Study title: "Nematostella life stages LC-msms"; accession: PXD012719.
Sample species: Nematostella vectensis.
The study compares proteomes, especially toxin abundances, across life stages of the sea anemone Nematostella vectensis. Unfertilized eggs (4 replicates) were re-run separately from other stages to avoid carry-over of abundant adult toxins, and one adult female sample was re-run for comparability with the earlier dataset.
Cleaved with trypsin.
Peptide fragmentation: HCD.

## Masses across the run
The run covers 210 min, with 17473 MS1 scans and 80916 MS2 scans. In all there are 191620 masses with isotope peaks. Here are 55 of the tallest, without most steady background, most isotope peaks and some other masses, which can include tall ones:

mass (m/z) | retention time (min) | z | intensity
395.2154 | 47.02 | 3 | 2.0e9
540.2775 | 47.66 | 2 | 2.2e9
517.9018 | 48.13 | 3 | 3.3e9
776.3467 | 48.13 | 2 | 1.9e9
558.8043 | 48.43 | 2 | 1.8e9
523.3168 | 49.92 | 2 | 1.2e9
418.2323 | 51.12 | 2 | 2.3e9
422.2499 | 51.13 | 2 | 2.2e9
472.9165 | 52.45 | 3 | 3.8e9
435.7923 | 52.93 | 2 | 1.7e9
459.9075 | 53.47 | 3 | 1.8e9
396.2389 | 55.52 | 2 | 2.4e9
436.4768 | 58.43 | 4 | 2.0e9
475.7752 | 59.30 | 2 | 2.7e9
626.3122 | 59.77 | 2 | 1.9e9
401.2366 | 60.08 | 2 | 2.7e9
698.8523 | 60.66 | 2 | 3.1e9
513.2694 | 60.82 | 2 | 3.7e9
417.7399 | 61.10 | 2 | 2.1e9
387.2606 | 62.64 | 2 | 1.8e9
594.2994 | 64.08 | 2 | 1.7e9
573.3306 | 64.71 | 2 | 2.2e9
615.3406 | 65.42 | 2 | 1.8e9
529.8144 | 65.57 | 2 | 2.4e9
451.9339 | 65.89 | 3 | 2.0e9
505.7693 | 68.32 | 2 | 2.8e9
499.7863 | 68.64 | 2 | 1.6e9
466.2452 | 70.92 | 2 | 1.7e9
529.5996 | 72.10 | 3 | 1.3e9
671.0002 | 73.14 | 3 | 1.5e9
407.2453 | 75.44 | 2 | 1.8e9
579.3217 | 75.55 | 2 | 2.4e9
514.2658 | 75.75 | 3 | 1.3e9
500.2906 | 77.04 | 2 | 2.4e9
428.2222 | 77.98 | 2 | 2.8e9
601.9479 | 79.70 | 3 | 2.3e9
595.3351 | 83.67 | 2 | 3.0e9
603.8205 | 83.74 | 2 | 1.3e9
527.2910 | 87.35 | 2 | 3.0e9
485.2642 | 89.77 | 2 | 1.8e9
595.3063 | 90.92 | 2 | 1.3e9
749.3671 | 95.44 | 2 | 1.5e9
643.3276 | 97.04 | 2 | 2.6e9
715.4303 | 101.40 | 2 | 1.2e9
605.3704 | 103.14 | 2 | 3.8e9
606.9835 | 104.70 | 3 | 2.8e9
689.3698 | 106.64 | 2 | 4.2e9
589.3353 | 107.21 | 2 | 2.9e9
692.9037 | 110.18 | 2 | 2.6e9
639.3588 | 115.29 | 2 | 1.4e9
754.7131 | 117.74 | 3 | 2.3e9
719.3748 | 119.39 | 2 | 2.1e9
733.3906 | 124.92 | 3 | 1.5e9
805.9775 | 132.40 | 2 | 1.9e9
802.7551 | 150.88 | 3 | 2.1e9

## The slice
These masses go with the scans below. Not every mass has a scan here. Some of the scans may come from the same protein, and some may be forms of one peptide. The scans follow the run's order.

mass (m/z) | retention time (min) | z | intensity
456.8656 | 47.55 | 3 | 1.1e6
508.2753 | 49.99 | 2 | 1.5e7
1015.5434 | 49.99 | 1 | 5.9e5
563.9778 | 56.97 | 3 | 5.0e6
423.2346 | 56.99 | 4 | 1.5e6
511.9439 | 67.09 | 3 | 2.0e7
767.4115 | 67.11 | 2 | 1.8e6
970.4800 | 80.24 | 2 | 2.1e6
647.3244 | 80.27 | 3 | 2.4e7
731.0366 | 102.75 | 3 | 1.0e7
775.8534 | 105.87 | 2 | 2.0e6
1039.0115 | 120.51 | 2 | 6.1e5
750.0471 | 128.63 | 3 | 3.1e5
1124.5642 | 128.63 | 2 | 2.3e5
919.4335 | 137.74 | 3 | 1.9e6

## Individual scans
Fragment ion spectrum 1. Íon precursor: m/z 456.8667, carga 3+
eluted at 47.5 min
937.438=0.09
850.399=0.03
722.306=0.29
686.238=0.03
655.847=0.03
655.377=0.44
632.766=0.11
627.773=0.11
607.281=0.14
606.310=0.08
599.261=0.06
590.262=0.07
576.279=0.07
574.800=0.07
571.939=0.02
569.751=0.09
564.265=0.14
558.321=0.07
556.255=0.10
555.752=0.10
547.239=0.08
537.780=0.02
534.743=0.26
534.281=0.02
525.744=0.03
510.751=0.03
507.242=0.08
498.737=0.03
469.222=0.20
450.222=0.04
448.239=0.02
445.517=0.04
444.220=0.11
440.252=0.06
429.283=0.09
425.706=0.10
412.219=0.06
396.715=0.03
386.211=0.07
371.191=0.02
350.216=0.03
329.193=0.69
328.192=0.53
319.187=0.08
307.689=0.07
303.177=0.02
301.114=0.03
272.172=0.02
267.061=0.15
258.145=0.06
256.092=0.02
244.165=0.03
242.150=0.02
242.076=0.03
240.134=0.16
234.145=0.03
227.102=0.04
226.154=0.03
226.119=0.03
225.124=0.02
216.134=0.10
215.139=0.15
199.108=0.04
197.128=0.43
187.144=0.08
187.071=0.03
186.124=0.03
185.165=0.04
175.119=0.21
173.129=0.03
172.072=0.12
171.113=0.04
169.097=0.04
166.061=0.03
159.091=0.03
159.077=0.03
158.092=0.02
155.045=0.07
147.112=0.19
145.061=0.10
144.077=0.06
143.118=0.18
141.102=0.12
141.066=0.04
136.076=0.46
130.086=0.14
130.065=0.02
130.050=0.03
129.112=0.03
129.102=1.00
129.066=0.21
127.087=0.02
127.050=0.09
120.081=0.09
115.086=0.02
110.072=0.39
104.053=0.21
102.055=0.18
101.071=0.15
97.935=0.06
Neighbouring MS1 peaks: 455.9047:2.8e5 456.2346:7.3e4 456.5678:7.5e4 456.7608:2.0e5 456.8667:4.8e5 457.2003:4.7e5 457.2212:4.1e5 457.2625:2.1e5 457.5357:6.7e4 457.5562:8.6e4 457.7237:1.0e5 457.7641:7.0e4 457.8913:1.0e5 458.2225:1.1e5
Assigned peaks:
* 102.055 = imm E
* 104.053 = imm M
* 129.112 = imm R
* 136.076 = imm Y
* 144.077 = a2
* 155.045 = b2-NH3
* 158.092 = y1-NH3
* 172.072 = b2
* 175.119 = y1
* 272.172 = y2
* 301.114 = b3
* 329.193 = y3
* 425.706 = y7^2+
* 444.220 = y4
* 469.222 = y8^2+
* 525.744 = y9-H2O^2+
* 534.743 = y9^2+
* 590.262 = y5-NH3
* 599.261 = y10^2+
* 607.281 = y5
* 627.773 = y11^2+
* 722.306 = y6
* 850.399 = y7
* 937.438 = y8
ID: NGEMSKDYDGPR
How sure: high

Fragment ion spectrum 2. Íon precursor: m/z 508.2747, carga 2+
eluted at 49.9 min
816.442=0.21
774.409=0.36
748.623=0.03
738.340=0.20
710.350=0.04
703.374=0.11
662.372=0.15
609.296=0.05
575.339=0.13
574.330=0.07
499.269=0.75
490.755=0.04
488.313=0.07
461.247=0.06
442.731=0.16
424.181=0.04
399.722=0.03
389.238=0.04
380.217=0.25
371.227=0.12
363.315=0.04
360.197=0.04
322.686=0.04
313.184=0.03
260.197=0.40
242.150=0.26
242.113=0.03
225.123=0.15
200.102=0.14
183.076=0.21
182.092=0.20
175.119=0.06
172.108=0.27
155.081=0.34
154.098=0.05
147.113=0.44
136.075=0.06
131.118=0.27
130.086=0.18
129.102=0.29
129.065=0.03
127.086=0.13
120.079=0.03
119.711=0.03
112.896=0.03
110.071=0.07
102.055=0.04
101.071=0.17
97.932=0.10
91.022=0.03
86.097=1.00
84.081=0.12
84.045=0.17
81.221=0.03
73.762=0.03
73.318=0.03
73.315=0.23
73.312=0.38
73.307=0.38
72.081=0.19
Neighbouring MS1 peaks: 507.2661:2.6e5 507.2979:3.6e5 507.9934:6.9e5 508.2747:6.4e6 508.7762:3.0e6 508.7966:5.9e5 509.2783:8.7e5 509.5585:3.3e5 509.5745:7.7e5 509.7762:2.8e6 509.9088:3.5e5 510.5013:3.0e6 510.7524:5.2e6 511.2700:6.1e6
Assigned peaks:
* 72.081 = imm V
* 84.045 = imm E-H2O
* 84.081 = imm K-NH3
* 86.097 = imm L/I
* 101.071 = a1
* 102.055 = imm E
* 127.086 = int GP-CO
* 129.065 = int AG
* 129.102 = y1-H2O
* 130.086 = y1-NH3
* 147.113 = y1
* 155.081 = int GP
* 172.108 = a2
* 182.092 = b2-H2O
* 183.076 = b2-NH3
* 200.102 = b2
* 242.113 = int GPS
* 260.197 = y2
* 322.686 = y6-H2O^2+
* 371.227 = y3-H2O
* 380.217 = y7^2+
* 389.238 = y3
* 399.722 = y8-H2O^2+
* 424.181 = b5-NH3
* 488.313 = y4
* 499.269 = precursor-H2O^2+
* 575.339 = y5
* 609.296 = b7-H2O
* 662.372 = y6
* 738.340 = b8-H2O
* 816.442 = y8
ID: QAGPSSVEIK
How sure: high

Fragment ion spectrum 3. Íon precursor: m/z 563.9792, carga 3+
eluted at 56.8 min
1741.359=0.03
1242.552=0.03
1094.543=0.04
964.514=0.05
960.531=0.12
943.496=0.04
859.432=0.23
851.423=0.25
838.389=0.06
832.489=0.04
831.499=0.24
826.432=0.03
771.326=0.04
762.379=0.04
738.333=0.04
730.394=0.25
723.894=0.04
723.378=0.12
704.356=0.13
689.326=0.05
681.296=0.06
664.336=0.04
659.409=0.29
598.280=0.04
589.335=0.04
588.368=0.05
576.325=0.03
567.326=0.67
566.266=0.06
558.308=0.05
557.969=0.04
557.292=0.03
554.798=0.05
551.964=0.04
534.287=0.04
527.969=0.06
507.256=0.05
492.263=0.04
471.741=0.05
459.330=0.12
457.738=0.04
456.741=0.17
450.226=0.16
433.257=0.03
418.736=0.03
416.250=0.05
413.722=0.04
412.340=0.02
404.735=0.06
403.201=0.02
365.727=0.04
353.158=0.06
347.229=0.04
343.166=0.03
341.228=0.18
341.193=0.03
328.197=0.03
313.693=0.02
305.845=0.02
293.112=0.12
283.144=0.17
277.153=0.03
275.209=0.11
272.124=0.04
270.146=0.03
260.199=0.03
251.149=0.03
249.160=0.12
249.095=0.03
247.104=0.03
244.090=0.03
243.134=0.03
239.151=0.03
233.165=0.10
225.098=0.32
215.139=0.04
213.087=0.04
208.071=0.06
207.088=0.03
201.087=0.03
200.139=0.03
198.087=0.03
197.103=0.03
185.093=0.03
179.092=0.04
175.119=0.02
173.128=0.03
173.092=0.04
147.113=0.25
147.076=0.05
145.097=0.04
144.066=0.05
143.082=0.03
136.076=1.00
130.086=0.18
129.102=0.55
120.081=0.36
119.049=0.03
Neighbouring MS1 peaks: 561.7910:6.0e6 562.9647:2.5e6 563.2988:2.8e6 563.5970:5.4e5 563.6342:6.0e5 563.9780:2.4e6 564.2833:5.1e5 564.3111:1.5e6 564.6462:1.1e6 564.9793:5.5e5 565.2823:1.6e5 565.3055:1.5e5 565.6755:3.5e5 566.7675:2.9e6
Assigned peaks:
* 129.102 = y1-H2O
* 130.086 = y1-NH3
* 136.076 = imm Y
* 143.082 = int AA
* 145.097 = int TA-CO
* 147.113 = y1
* 173.092 = int TA
* 201.087 = int AE
* 272.124 = int AAE
* 275.209 = y2
* 293.112 = int EY
* 341.228 = b3
* 365.727 = y7^2+
* 416.250 = y8^2+
* 459.330 = y4
* 471.741 = b8-H2O^2+
* 507.256 = b9-H2O^2+
* 557.969 = precursor-H2O^3+
* 558.308 = precursor-NH3^3+
* 567.326 = b5
* 588.368 = y5
* 659.409 = y6
* 730.394 = b6
* 831.499 = y8
* 859.432 = b7
* 943.496 = y9-NH3
* 960.531 = y9
ID: RLAPEYETAAEALKK
How sure: high

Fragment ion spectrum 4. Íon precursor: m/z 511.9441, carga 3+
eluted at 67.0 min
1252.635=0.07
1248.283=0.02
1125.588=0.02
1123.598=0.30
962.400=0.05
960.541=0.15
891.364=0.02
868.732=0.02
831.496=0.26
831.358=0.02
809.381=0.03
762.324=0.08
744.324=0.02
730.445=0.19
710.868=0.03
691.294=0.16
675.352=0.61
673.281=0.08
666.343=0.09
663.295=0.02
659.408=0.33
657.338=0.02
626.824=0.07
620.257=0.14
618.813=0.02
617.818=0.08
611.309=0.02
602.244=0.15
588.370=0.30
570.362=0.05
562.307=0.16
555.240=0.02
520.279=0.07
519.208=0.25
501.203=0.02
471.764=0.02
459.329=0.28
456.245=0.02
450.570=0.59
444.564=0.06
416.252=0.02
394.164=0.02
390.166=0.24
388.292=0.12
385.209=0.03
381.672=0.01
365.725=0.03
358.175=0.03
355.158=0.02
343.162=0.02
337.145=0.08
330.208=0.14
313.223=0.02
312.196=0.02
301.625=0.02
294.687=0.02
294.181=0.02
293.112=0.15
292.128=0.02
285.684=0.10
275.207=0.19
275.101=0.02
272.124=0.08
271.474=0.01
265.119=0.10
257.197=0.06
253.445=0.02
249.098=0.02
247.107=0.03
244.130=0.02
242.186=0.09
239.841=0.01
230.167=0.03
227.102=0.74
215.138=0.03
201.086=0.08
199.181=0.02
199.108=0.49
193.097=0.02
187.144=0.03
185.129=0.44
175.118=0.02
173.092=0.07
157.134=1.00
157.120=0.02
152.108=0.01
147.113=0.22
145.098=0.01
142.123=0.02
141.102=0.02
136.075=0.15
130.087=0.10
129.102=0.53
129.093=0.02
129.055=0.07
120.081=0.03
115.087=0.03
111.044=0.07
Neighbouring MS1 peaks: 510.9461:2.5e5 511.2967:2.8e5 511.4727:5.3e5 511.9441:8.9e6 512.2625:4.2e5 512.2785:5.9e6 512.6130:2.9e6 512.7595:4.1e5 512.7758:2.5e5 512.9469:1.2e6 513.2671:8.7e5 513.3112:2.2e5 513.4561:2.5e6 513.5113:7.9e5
Against scan 3, this peptide measures about 156.11 Da lighter. Recurring here: scan 3's y2, y4, y5, y6, y7^2+, y8, y8^2+ and y9. Moved by the same mass: scan 3's b3 to 185.129 (b2 here).
Assigned peaks:
* 129.102 = y1-H2O
* 130.087 = y1-NH3
* 136.075 = imm Y
* 145.098 = int TA-CO
* 147.113 = y1
* 157.134 = a2
* 173.092 = int TA
* 185.129 = b2
* 199.108 = int PE-CO
* 201.086 = int AE
* 227.102 = int PE
* 230.167 = y4^2+
* 242.186 = int LK
* 244.130 = int TAA
* 257.197 = y2-H2O
* 265.119 = int EY-CO
* 272.124 = int AAE
* 275.101 = int EY-H2O
* 275.207 = y2
* 285.684 = y5-H2O^2+
* 293.112 = int EY
* 294.687 = y5^2+
* 313.223 = int ALK
* 330.208 = y6^2+
* 343.162 = int AAEA
* 365.725 = y7^2+
* 385.209 = int AEAL
* 388.292 = y3
* 390.166 = int PEY
* 394.164 = int YET
* 416.252 = y8^2+
* 450.570 = y12^3+
* 459.329 = y4
* 471.764 = y9-H2O^2+
* 519.208 = int PEYE
* 562.307 = y10^2+
* 570.362 = y5-H2O
* 588.370 = y5
* 617.818 = y11-H2O^2+
* 620.257 = int PEYET
* 626.824 = y11^2+
* 659.408 = y6
* 666.343 = y12-H2O^2+
* 675.352 = y12^2+
* 691.294 = int PEYETA
* 710.868 = y13^2+
* 730.445 = y7
* 831.496 = y8
* 960.541 = y9
* 1123.598 = y10
* 1252.635 = y11
ID: LAPEYETAAEALKK
How sure: high

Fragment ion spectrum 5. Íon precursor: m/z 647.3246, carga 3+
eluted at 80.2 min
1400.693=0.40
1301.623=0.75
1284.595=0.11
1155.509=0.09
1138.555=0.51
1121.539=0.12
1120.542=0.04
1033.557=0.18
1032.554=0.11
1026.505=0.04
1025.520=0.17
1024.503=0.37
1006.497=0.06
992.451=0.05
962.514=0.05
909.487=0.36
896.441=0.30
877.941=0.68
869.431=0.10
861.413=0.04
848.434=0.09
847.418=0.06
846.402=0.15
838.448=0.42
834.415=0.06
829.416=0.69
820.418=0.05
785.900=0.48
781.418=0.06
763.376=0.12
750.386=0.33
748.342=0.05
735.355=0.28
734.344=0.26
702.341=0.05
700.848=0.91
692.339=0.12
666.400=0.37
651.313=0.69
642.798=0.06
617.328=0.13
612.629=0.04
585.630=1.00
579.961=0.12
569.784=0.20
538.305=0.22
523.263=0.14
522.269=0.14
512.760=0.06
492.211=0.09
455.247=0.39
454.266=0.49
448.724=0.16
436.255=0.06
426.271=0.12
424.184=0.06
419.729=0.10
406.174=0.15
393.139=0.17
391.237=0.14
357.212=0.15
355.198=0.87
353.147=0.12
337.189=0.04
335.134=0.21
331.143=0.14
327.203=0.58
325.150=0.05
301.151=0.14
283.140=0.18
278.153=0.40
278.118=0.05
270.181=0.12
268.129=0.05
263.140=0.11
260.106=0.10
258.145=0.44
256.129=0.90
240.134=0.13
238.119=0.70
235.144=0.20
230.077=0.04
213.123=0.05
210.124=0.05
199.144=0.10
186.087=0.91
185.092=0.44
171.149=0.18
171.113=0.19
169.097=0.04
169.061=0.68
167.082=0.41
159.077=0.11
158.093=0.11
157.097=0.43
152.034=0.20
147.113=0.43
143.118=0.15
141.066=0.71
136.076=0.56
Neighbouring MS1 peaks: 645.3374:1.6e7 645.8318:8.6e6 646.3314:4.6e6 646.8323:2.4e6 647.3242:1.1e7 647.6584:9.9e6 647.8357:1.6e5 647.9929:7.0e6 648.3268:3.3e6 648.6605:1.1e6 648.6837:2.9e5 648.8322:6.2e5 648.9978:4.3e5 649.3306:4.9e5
Assigned peaks:
* 136.076 = imm Y
* 141.066 = int SA-H2O
* 143.118 = int AV-CO
* 147.113 = y1
* 157.097 = int PS-CO
* 158.093 = a2
* 159.077 = int SA
* 167.082 = int PS-H2O
* 169.061 = b2-NH3
* 171.113 = int AV
* 171.149 = int VV-CO
* 185.092 = int PS
* 186.087 = b2
* 199.144 = int VV
* 230.077 = int ND
* 235.144 = int VY-CO
* 238.119 = int PSA-H2O
* 240.134 = int SAV-H2O
* 256.129 = int PSA
* 258.145 = int SAV
* 263.140 = int VY
* 270.181 = int AVV
* 278.153 = y2
* 283.140 = b3
* 301.151 = int GDK
* 353.147 = b4-NH3
* 355.198 = int PSAV
* 357.212 = int SAVV
* 391.237 = y3
* 393.139 = int YND
* 419.729 = y7^2+
* 424.184 = b5-NH3
* 454.266 = int PSAVV
* 455.247 = y8^2+
* 492.211 = int VYND
* 512.760 = y9^2+
* 522.269 = b6-H2O
* 538.305 = y4
* 569.784 = y10^2+
* 585.630 = y16^3+
* 617.328 = int PSAVVY
* 642.798 = y11-NH3^2+
* 651.313 = y11^2+
* 666.400 = y5
* 692.339 = y12-NH3^2+
* 700.848 = y12^2+
* 750.386 = y13^2+
* 785.900 = y14^2+
* 820.418 = y15-H2O^2+
* 829.416 = y15^2+
* 838.448 = y7
* 869.431 = y16-NH3^2+
* 877.941 = y16^2+
* 909.487 = y8
* 1006.497 = y9-H2O
* 1120.542 = y10-H2O
* 1121.539 = y10-NH3
* 1138.555 = y10
* 1284.595 = y11-NH3
* 1301.623 = y11
* 1400.693 = y12
ID: ANPSAVVYNDAGDKFLMK
How sure: high

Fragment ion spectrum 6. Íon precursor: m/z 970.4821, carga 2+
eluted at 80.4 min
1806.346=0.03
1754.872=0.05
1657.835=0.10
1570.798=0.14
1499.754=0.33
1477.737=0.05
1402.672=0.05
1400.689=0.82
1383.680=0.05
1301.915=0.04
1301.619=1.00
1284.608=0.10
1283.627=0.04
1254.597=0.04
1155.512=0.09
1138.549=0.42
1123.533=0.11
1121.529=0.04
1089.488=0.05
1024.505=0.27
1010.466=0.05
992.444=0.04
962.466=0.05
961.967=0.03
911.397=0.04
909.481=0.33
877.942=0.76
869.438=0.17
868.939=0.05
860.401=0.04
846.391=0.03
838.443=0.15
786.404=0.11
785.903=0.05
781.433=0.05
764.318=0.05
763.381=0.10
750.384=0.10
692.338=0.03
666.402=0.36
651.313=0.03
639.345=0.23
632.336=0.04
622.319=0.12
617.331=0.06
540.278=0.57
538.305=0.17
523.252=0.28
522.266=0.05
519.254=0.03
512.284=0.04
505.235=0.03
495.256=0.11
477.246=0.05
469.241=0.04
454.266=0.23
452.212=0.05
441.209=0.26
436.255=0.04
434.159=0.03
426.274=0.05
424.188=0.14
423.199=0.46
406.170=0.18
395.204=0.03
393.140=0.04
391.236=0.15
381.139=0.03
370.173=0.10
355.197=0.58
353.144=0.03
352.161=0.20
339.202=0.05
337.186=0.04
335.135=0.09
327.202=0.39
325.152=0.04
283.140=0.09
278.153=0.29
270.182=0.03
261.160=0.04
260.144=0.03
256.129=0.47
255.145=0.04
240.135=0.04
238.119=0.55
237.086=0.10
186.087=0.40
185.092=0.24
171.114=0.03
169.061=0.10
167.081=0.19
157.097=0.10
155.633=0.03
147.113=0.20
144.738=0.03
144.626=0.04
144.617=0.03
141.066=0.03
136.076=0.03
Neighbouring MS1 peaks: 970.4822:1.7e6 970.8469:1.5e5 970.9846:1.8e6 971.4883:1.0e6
The same neutral mass as scan 5, in a different charge state and at about the same time. Shared peaks include scan 5's y8, y10, y11, y11^2+, y12, y13^2+, y14^2+ and y16^2+.
Assigned peaks:
* 136.076 = imm Y
* 147.113 = y1
* 157.097 = int PS-CO
* 167.081 = int PS-H2O
* 169.061 = b2-NH3
* 171.114 = int AV
* 185.092 = int PS
* 186.087 = b2
* 238.119 = int PSA-H2O
* 255.145 = a3
* 256.129 = int PSA
* 260.144 = y2-H2O
* 261.160 = int FL
* 270.182 = int AVV
* 278.153 = y2
* 283.140 = b3
* 352.161 = b4-H2O
* 353.144 = b4-NH3
* 355.197 = int PSAV
* 370.173 = b4
* 391.236 = y3
* 393.140 = int YND
* 423.199 = b5-H2O
* 424.188 = b5-NH3
* 441.209 = b5
* 454.266 = int PSAVV
* 512.284 = a6
* 522.266 = b6-H2O
* 523.252 = b6-NH3
* 538.305 = y4
* 540.278 = b6
* 617.331 = int PSAVVY
* 622.319 = b7-NH3
* 639.345 = b7
* 651.313 = y11^2+
* 666.402 = y5
* 692.338 = y12-NH3^2+
* 750.384 = y13^2+
* 781.433 = y6
* 785.903 = y14^2+
* 838.443 = y7
* 868.939 = y16-H2O^2+
* 869.438 = y16-NH3^2+
* 877.942 = y16^2+
* 909.481 = y8
* 961.967 = precursor-NH3^2+
* 962.466 = precursor-NH3^2+ isotope
* 1024.505 = y9
* 1121.529 = y10-NH3
* 1138.549 = y10
* 1284.608 = y11-NH3
* 1301.619 = y11
* 1383.680 = y12-NH3
* 1400.689 = y12
* 1402.672 = b14
* 1499.754 = y13
* 1570.798 = y14
* 1657.835 = y15
* 1754.872 = y16
ID: ANPSAVVYNDAGDKFLMK
How sure: high

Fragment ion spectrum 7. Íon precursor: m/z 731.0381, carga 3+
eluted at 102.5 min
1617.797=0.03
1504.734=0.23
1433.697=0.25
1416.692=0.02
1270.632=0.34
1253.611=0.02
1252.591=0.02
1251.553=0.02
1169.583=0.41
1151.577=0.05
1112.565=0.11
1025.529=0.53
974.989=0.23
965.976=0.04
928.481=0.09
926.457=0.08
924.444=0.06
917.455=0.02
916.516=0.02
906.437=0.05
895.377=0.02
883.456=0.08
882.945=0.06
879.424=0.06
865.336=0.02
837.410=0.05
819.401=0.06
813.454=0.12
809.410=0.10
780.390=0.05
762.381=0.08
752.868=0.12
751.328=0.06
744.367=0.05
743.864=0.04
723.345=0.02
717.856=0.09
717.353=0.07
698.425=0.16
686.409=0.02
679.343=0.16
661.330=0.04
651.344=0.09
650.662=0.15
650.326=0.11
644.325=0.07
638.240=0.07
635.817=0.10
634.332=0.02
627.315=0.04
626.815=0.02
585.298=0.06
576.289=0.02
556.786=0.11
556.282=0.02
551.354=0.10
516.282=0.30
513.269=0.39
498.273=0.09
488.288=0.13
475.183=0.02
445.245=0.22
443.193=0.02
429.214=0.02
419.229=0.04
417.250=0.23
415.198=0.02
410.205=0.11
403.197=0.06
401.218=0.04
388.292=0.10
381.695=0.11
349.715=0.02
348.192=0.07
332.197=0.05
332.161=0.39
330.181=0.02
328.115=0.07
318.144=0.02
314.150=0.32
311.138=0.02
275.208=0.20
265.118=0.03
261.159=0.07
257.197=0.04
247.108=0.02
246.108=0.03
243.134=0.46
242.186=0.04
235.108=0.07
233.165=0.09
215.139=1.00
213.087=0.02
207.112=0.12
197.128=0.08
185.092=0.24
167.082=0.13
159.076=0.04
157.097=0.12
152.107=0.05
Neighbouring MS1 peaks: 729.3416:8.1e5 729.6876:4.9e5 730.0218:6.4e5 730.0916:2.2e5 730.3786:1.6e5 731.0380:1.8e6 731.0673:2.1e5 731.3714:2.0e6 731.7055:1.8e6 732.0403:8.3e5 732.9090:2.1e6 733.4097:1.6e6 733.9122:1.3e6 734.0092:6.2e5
Assigned peaks:
* 157.097 = int PS-CO
* 159.076 = int TG
* 167.082 = int PS-H2O
* 185.092 = int PS
* 207.112 = int SF-CO
* 213.087 = int PD
* 215.139 = a2
* 233.165 = int FI-CO
* 235.108 = int SF
* 242.186 = int IK
* 243.134 = b2
* 246.108 = int TGS
* 247.108 = int YT-H2O
* 257.197 = y2-H2O
* 261.159 = int FI
* 265.118 = int YT
* 275.208 = y2
* 311.138 = int FY
* 314.150 = int PSF-H2O
* 328.115 = int PDD
* 330.181 = int SFI-H2O
* 332.161 = int PSF
* 332.197 = int FIA
* 348.192 = int SFI
* 349.715 = y5^2+
* 388.292 = y3
* 419.229 = int SFIA
* 445.245 = int PSFI
* 475.183 = int PDDF
* 513.269 = y8^2+
* 516.282 = int PSFIA
* 551.354 = y4
* 556.282 = b5-H2O
* 556.786 = y9^2+
* 576.289 = y10-H2O^2+
* 585.298 = y10^2+
* 626.815 = y11-H2O^2+
* 635.817 = y11^2+
* 650.326 = y17^3+
* 650.662 = y17^3+ isotope
* 679.343 = int PSFIAY
* 698.425 = y5
* 717.353 = y12^2+
* 717.856 = y12^2+ isotope
* 743.864 = y13-H2O^2+
* 744.367 = y13-H2O^2+ isotope
* 751.328 = int PDDFYI
* 752.868 = y13^2+
* 809.410 = y14^2+
* 813.454 = y6
* 882.945 = y15^2+
* 917.455 = y16-H2O^2+
* 926.457 = y16^2+
* 928.481 = y7
* 965.976 = y17-H2O^2+
* 974.989 = y17^2+
* 1025.529 = y8
* 1112.565 = y9
* 1151.577 = y10-H2O
* 1169.583 = y10
* 1253.611 = y11-NH3
* 1270.632 = y11
* 1433.697 = y12
* 1504.734 = y13
ID: LEPSFIAYTGSPDDFYIKK
How sure: high

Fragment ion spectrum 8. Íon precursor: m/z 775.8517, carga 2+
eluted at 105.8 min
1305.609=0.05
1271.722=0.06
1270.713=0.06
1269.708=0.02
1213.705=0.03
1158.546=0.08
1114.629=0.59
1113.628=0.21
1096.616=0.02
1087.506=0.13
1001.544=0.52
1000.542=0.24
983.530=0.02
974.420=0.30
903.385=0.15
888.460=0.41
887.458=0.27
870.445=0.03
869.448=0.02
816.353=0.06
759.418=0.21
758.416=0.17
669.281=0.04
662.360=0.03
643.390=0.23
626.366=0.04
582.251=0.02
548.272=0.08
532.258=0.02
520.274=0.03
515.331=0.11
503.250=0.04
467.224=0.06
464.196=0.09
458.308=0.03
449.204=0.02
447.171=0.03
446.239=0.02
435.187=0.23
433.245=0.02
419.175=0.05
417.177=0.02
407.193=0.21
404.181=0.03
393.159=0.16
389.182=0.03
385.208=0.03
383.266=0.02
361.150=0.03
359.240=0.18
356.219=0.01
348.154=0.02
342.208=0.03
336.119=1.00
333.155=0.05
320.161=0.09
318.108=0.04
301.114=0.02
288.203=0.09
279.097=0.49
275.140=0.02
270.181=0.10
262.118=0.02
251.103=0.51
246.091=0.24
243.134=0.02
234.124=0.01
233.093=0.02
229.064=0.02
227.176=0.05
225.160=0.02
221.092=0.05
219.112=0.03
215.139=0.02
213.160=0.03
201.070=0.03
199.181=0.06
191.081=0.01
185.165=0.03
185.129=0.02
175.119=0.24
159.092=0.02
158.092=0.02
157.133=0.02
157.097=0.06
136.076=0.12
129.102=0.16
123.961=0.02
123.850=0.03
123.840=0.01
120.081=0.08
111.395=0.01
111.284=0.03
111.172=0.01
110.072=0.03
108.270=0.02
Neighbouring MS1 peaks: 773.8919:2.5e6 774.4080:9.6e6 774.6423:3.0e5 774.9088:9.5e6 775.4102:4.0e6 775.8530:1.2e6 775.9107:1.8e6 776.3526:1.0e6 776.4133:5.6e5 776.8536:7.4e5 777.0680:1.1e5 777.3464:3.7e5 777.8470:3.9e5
Assigned peaks:
* 120.081 = imm F
* 136.076 = imm Y
* 158.092 = y1-NH3
* 175.119 = y1
* 229.064 = b2-NH3
* 246.091 = b2
* 393.159 = b3
* 447.171 = b4-NH3
* 464.196 = b4
* 467.224 = y3
* 582.251 = y4
* 669.281 = y5
* 816.353 = y6
* 903.385 = y7
* 974.420 = y8
* 1087.506 = y9
* 1158.546 = y10
* 1305.609 = y11
ID: MNFAIASFSDYER
How sure: high

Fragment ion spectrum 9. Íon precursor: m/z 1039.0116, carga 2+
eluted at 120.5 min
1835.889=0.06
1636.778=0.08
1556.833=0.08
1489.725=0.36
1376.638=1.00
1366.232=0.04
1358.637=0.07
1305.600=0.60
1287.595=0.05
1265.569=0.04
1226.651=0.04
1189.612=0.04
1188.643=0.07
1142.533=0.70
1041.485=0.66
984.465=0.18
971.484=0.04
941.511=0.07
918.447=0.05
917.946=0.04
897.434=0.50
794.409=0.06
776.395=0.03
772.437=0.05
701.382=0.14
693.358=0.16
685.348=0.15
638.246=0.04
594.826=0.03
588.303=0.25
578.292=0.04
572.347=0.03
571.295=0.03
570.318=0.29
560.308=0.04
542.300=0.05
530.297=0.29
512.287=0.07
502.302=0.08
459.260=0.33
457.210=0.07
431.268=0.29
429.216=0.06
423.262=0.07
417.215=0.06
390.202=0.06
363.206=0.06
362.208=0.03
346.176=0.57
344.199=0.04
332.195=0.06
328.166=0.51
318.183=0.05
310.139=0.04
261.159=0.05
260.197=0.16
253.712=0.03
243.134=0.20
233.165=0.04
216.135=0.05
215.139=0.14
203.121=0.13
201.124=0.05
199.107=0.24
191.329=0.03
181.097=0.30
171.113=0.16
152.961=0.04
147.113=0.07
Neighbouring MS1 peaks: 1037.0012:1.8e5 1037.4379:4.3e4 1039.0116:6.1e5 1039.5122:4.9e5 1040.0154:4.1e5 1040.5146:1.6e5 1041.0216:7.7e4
Assigned peaks: no ion series assigned
ID: not identified

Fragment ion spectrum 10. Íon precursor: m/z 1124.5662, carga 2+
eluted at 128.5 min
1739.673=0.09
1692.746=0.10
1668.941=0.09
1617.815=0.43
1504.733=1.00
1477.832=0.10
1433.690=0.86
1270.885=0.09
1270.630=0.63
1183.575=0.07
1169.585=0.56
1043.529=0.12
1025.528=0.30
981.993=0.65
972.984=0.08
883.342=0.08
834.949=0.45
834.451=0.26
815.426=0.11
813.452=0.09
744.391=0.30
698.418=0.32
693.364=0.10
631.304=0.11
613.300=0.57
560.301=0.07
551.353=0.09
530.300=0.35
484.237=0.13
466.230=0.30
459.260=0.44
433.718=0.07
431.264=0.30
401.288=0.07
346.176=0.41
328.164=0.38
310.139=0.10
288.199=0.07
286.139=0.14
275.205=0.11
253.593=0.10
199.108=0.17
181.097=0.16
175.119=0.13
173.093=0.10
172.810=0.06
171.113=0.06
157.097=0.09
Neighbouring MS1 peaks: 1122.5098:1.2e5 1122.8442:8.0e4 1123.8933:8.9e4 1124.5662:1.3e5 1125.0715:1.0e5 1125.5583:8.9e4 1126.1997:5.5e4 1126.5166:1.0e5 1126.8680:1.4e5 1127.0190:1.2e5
Compared with scan 7, this peptide measures about 57.03 Da heavier. Recurring here: that scan's y4, y5, y6, y8, y10, y11, y12 and y13.
Assigned peaks:
* 171.113 = b1
* 275.205 = y2
* 466.230 = b4-H2O
* 484.237 = b4
* 551.353 = y4
* 613.300 = b5-H2O
* 631.304 = b5
* 698.418 = y5
* 744.391 = b6
* 813.452 = y6
* 815.426 = b7
* 1025.528 = y8
* 1169.585 = y10
* 1270.630 = y11
* 1433.690 = y12
* 1504.733 = y13
* 1617.815 = y14
ID: (cam)-LEPSFIAYTGSPDDFYIKK
How sure: fairly high

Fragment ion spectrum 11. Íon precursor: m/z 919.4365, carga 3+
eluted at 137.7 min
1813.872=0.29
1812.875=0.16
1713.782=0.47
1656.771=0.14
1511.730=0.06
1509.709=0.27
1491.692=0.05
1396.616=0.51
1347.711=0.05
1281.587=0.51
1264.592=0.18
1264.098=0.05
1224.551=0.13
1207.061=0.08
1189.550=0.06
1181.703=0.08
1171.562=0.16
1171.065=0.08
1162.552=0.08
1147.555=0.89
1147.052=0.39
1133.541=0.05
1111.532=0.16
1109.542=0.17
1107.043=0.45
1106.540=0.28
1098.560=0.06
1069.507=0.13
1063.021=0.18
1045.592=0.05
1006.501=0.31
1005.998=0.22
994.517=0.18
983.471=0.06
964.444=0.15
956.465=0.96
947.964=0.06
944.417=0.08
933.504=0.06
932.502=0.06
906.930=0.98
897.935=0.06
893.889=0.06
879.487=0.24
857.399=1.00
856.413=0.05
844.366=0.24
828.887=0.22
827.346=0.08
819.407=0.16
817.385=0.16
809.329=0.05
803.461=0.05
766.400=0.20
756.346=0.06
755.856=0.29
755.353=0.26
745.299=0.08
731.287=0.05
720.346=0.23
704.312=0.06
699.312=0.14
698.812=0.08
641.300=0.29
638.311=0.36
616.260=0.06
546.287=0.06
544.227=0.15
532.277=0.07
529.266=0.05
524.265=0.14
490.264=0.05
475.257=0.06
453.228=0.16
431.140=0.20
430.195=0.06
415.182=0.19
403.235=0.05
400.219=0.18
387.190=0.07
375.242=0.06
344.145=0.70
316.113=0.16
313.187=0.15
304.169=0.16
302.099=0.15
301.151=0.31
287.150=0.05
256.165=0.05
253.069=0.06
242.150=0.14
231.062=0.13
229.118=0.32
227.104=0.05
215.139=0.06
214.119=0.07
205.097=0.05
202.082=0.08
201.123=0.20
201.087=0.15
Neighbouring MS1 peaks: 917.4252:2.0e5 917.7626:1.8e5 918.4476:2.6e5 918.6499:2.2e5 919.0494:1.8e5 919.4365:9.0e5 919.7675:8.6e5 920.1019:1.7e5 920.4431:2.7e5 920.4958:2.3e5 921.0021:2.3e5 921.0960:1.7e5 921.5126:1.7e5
Assigned peaks:
* 201.087 = int AE
* 201.123 = a2
* 202.082 = int SN
* 205.097 = int GF
* 214.119 = int NV
* 229.118 = b2
* 231.062 = int DD
* 256.165 = int VVG
* 301.151 = int SNV
* 302.099 = int DDA
* 313.187 = int NVV
* 316.113 = int DAE
* 344.145 = b3
* 387.190 = a4
* 400.219 = int SNVV
* 403.235 = int VVGF
* 415.182 = b4
* 430.195 = int ESNV
* 431.140 = int DDAE
* 453.228 = y3
* 524.265 = y4
* 544.227 = b5
* 638.311 = y5
* 641.300 = y11^2+
* 698.812 = y12^2+
* 699.312 = y12^2+ isotope
* 745.299 = b7
* 755.353 = y13^2+
* 755.856 = y13^2+ isotope
* 766.400 = y6
* 827.346 = b8-NH3
* 828.887 = y14^2+
* 844.366 = b8
* 857.399 = y15^2+
* 879.487 = y7
* 897.935 = y16-H2O^2+
* 906.930 = y16^2+
* 947.964 = y17-NH3^2+
* 956.465 = y17^2+
* 994.517 = y8
* 1005.998 = y18^2+
* 1006.501 = y18^2+ isotope
* 1063.021 = y19^2+
* 1106.540 = y20^2+
* 1107.043 = y20^2+ isotope
* 1109.542 = y9
* 1162.552 = y21-NH3^2+
* 1171.065 = y21^2+
* 1171.562 = y21^2+ isotope
* 1264.098 = y23^2+
* 1264.592 = y23^2+ isotope
* 1281.587 = y11
* 1396.616 = y12
* 1491.692 = y13-H2O
* 1509.709 = y13
* 1656.771 = y14
* 1713.782 = y15
* 1812.875 = y16
* 1813.872 = y16 isotope
ID: LDDAESNVVVGFLDGDDDLKNAFMR via the M+1 peak
How sure: high

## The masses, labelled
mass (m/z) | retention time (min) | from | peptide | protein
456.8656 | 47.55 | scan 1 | NGEMSKDYDGPR | Protein disulfide-isomerase (A7SXD7)
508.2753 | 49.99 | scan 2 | QAGPSSVEIK | Protein disulfide-isomerase (A7SXD7)
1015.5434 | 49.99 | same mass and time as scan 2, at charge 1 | QAGPSSVEIK | Protein disulfide-isomerase (A7SXD7)
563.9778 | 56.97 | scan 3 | RLAPEYETAAEALKK | Protein disulfide-isomerase (A7SXD7)
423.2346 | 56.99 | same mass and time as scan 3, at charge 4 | RLAPEYETAAEALKK | Protein disulfide-isomerase (A7SXD7)
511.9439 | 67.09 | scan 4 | LAPEYETAAEALKK | Protein disulfide-isomerase (A7SXD7)
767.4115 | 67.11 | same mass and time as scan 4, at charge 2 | LAPEYETAAEALKK | Protein disulfide-isomerase (A7SXD7)
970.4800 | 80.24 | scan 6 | ANPSAVVYNDAGDKFLMK | Protein disulfide-isomerase (A7SXD7)
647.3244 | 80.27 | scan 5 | ANPSAVVYNDAGDKFLMK | Protein disulfide-isomerase (A7SXD7)
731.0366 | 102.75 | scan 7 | LEPSFIAYTGSPDDFYIKK | Protein disulfide-isomerase (A7SXD7)
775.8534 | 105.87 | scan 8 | MNFAIASFSDYER | Protein disulfide-isomerase (A7SXD7)
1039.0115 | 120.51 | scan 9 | not assigned | -
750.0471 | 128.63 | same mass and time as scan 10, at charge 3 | (cam)-LEPSFIAYTGSPDDFYIKK | Protein disulfide-isomerase (A7SXD7)
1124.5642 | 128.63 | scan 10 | (cam)-LEPSFIAYTGSPDDFYIKK | Protein disulfide-isomerase (A7SXD7)
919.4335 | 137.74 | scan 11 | LDDAESNVVVGFLDGDDDLKNAFMR via the M+1 peak | Protein disulfide-isomerase (A7SXD7)

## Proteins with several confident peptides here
- Scans 1, 2, 3, 4, 5, 6, 7, 8, 10 and 11: 8 peptides of Protein disulfide-isomerase (NEMVEDRAFT_v1g218982, A7SXD7). These scans cover residues 52-66, 102-113, 125-134, 143-167, 208-226, 286-298 and 309-326 of its 487 residues.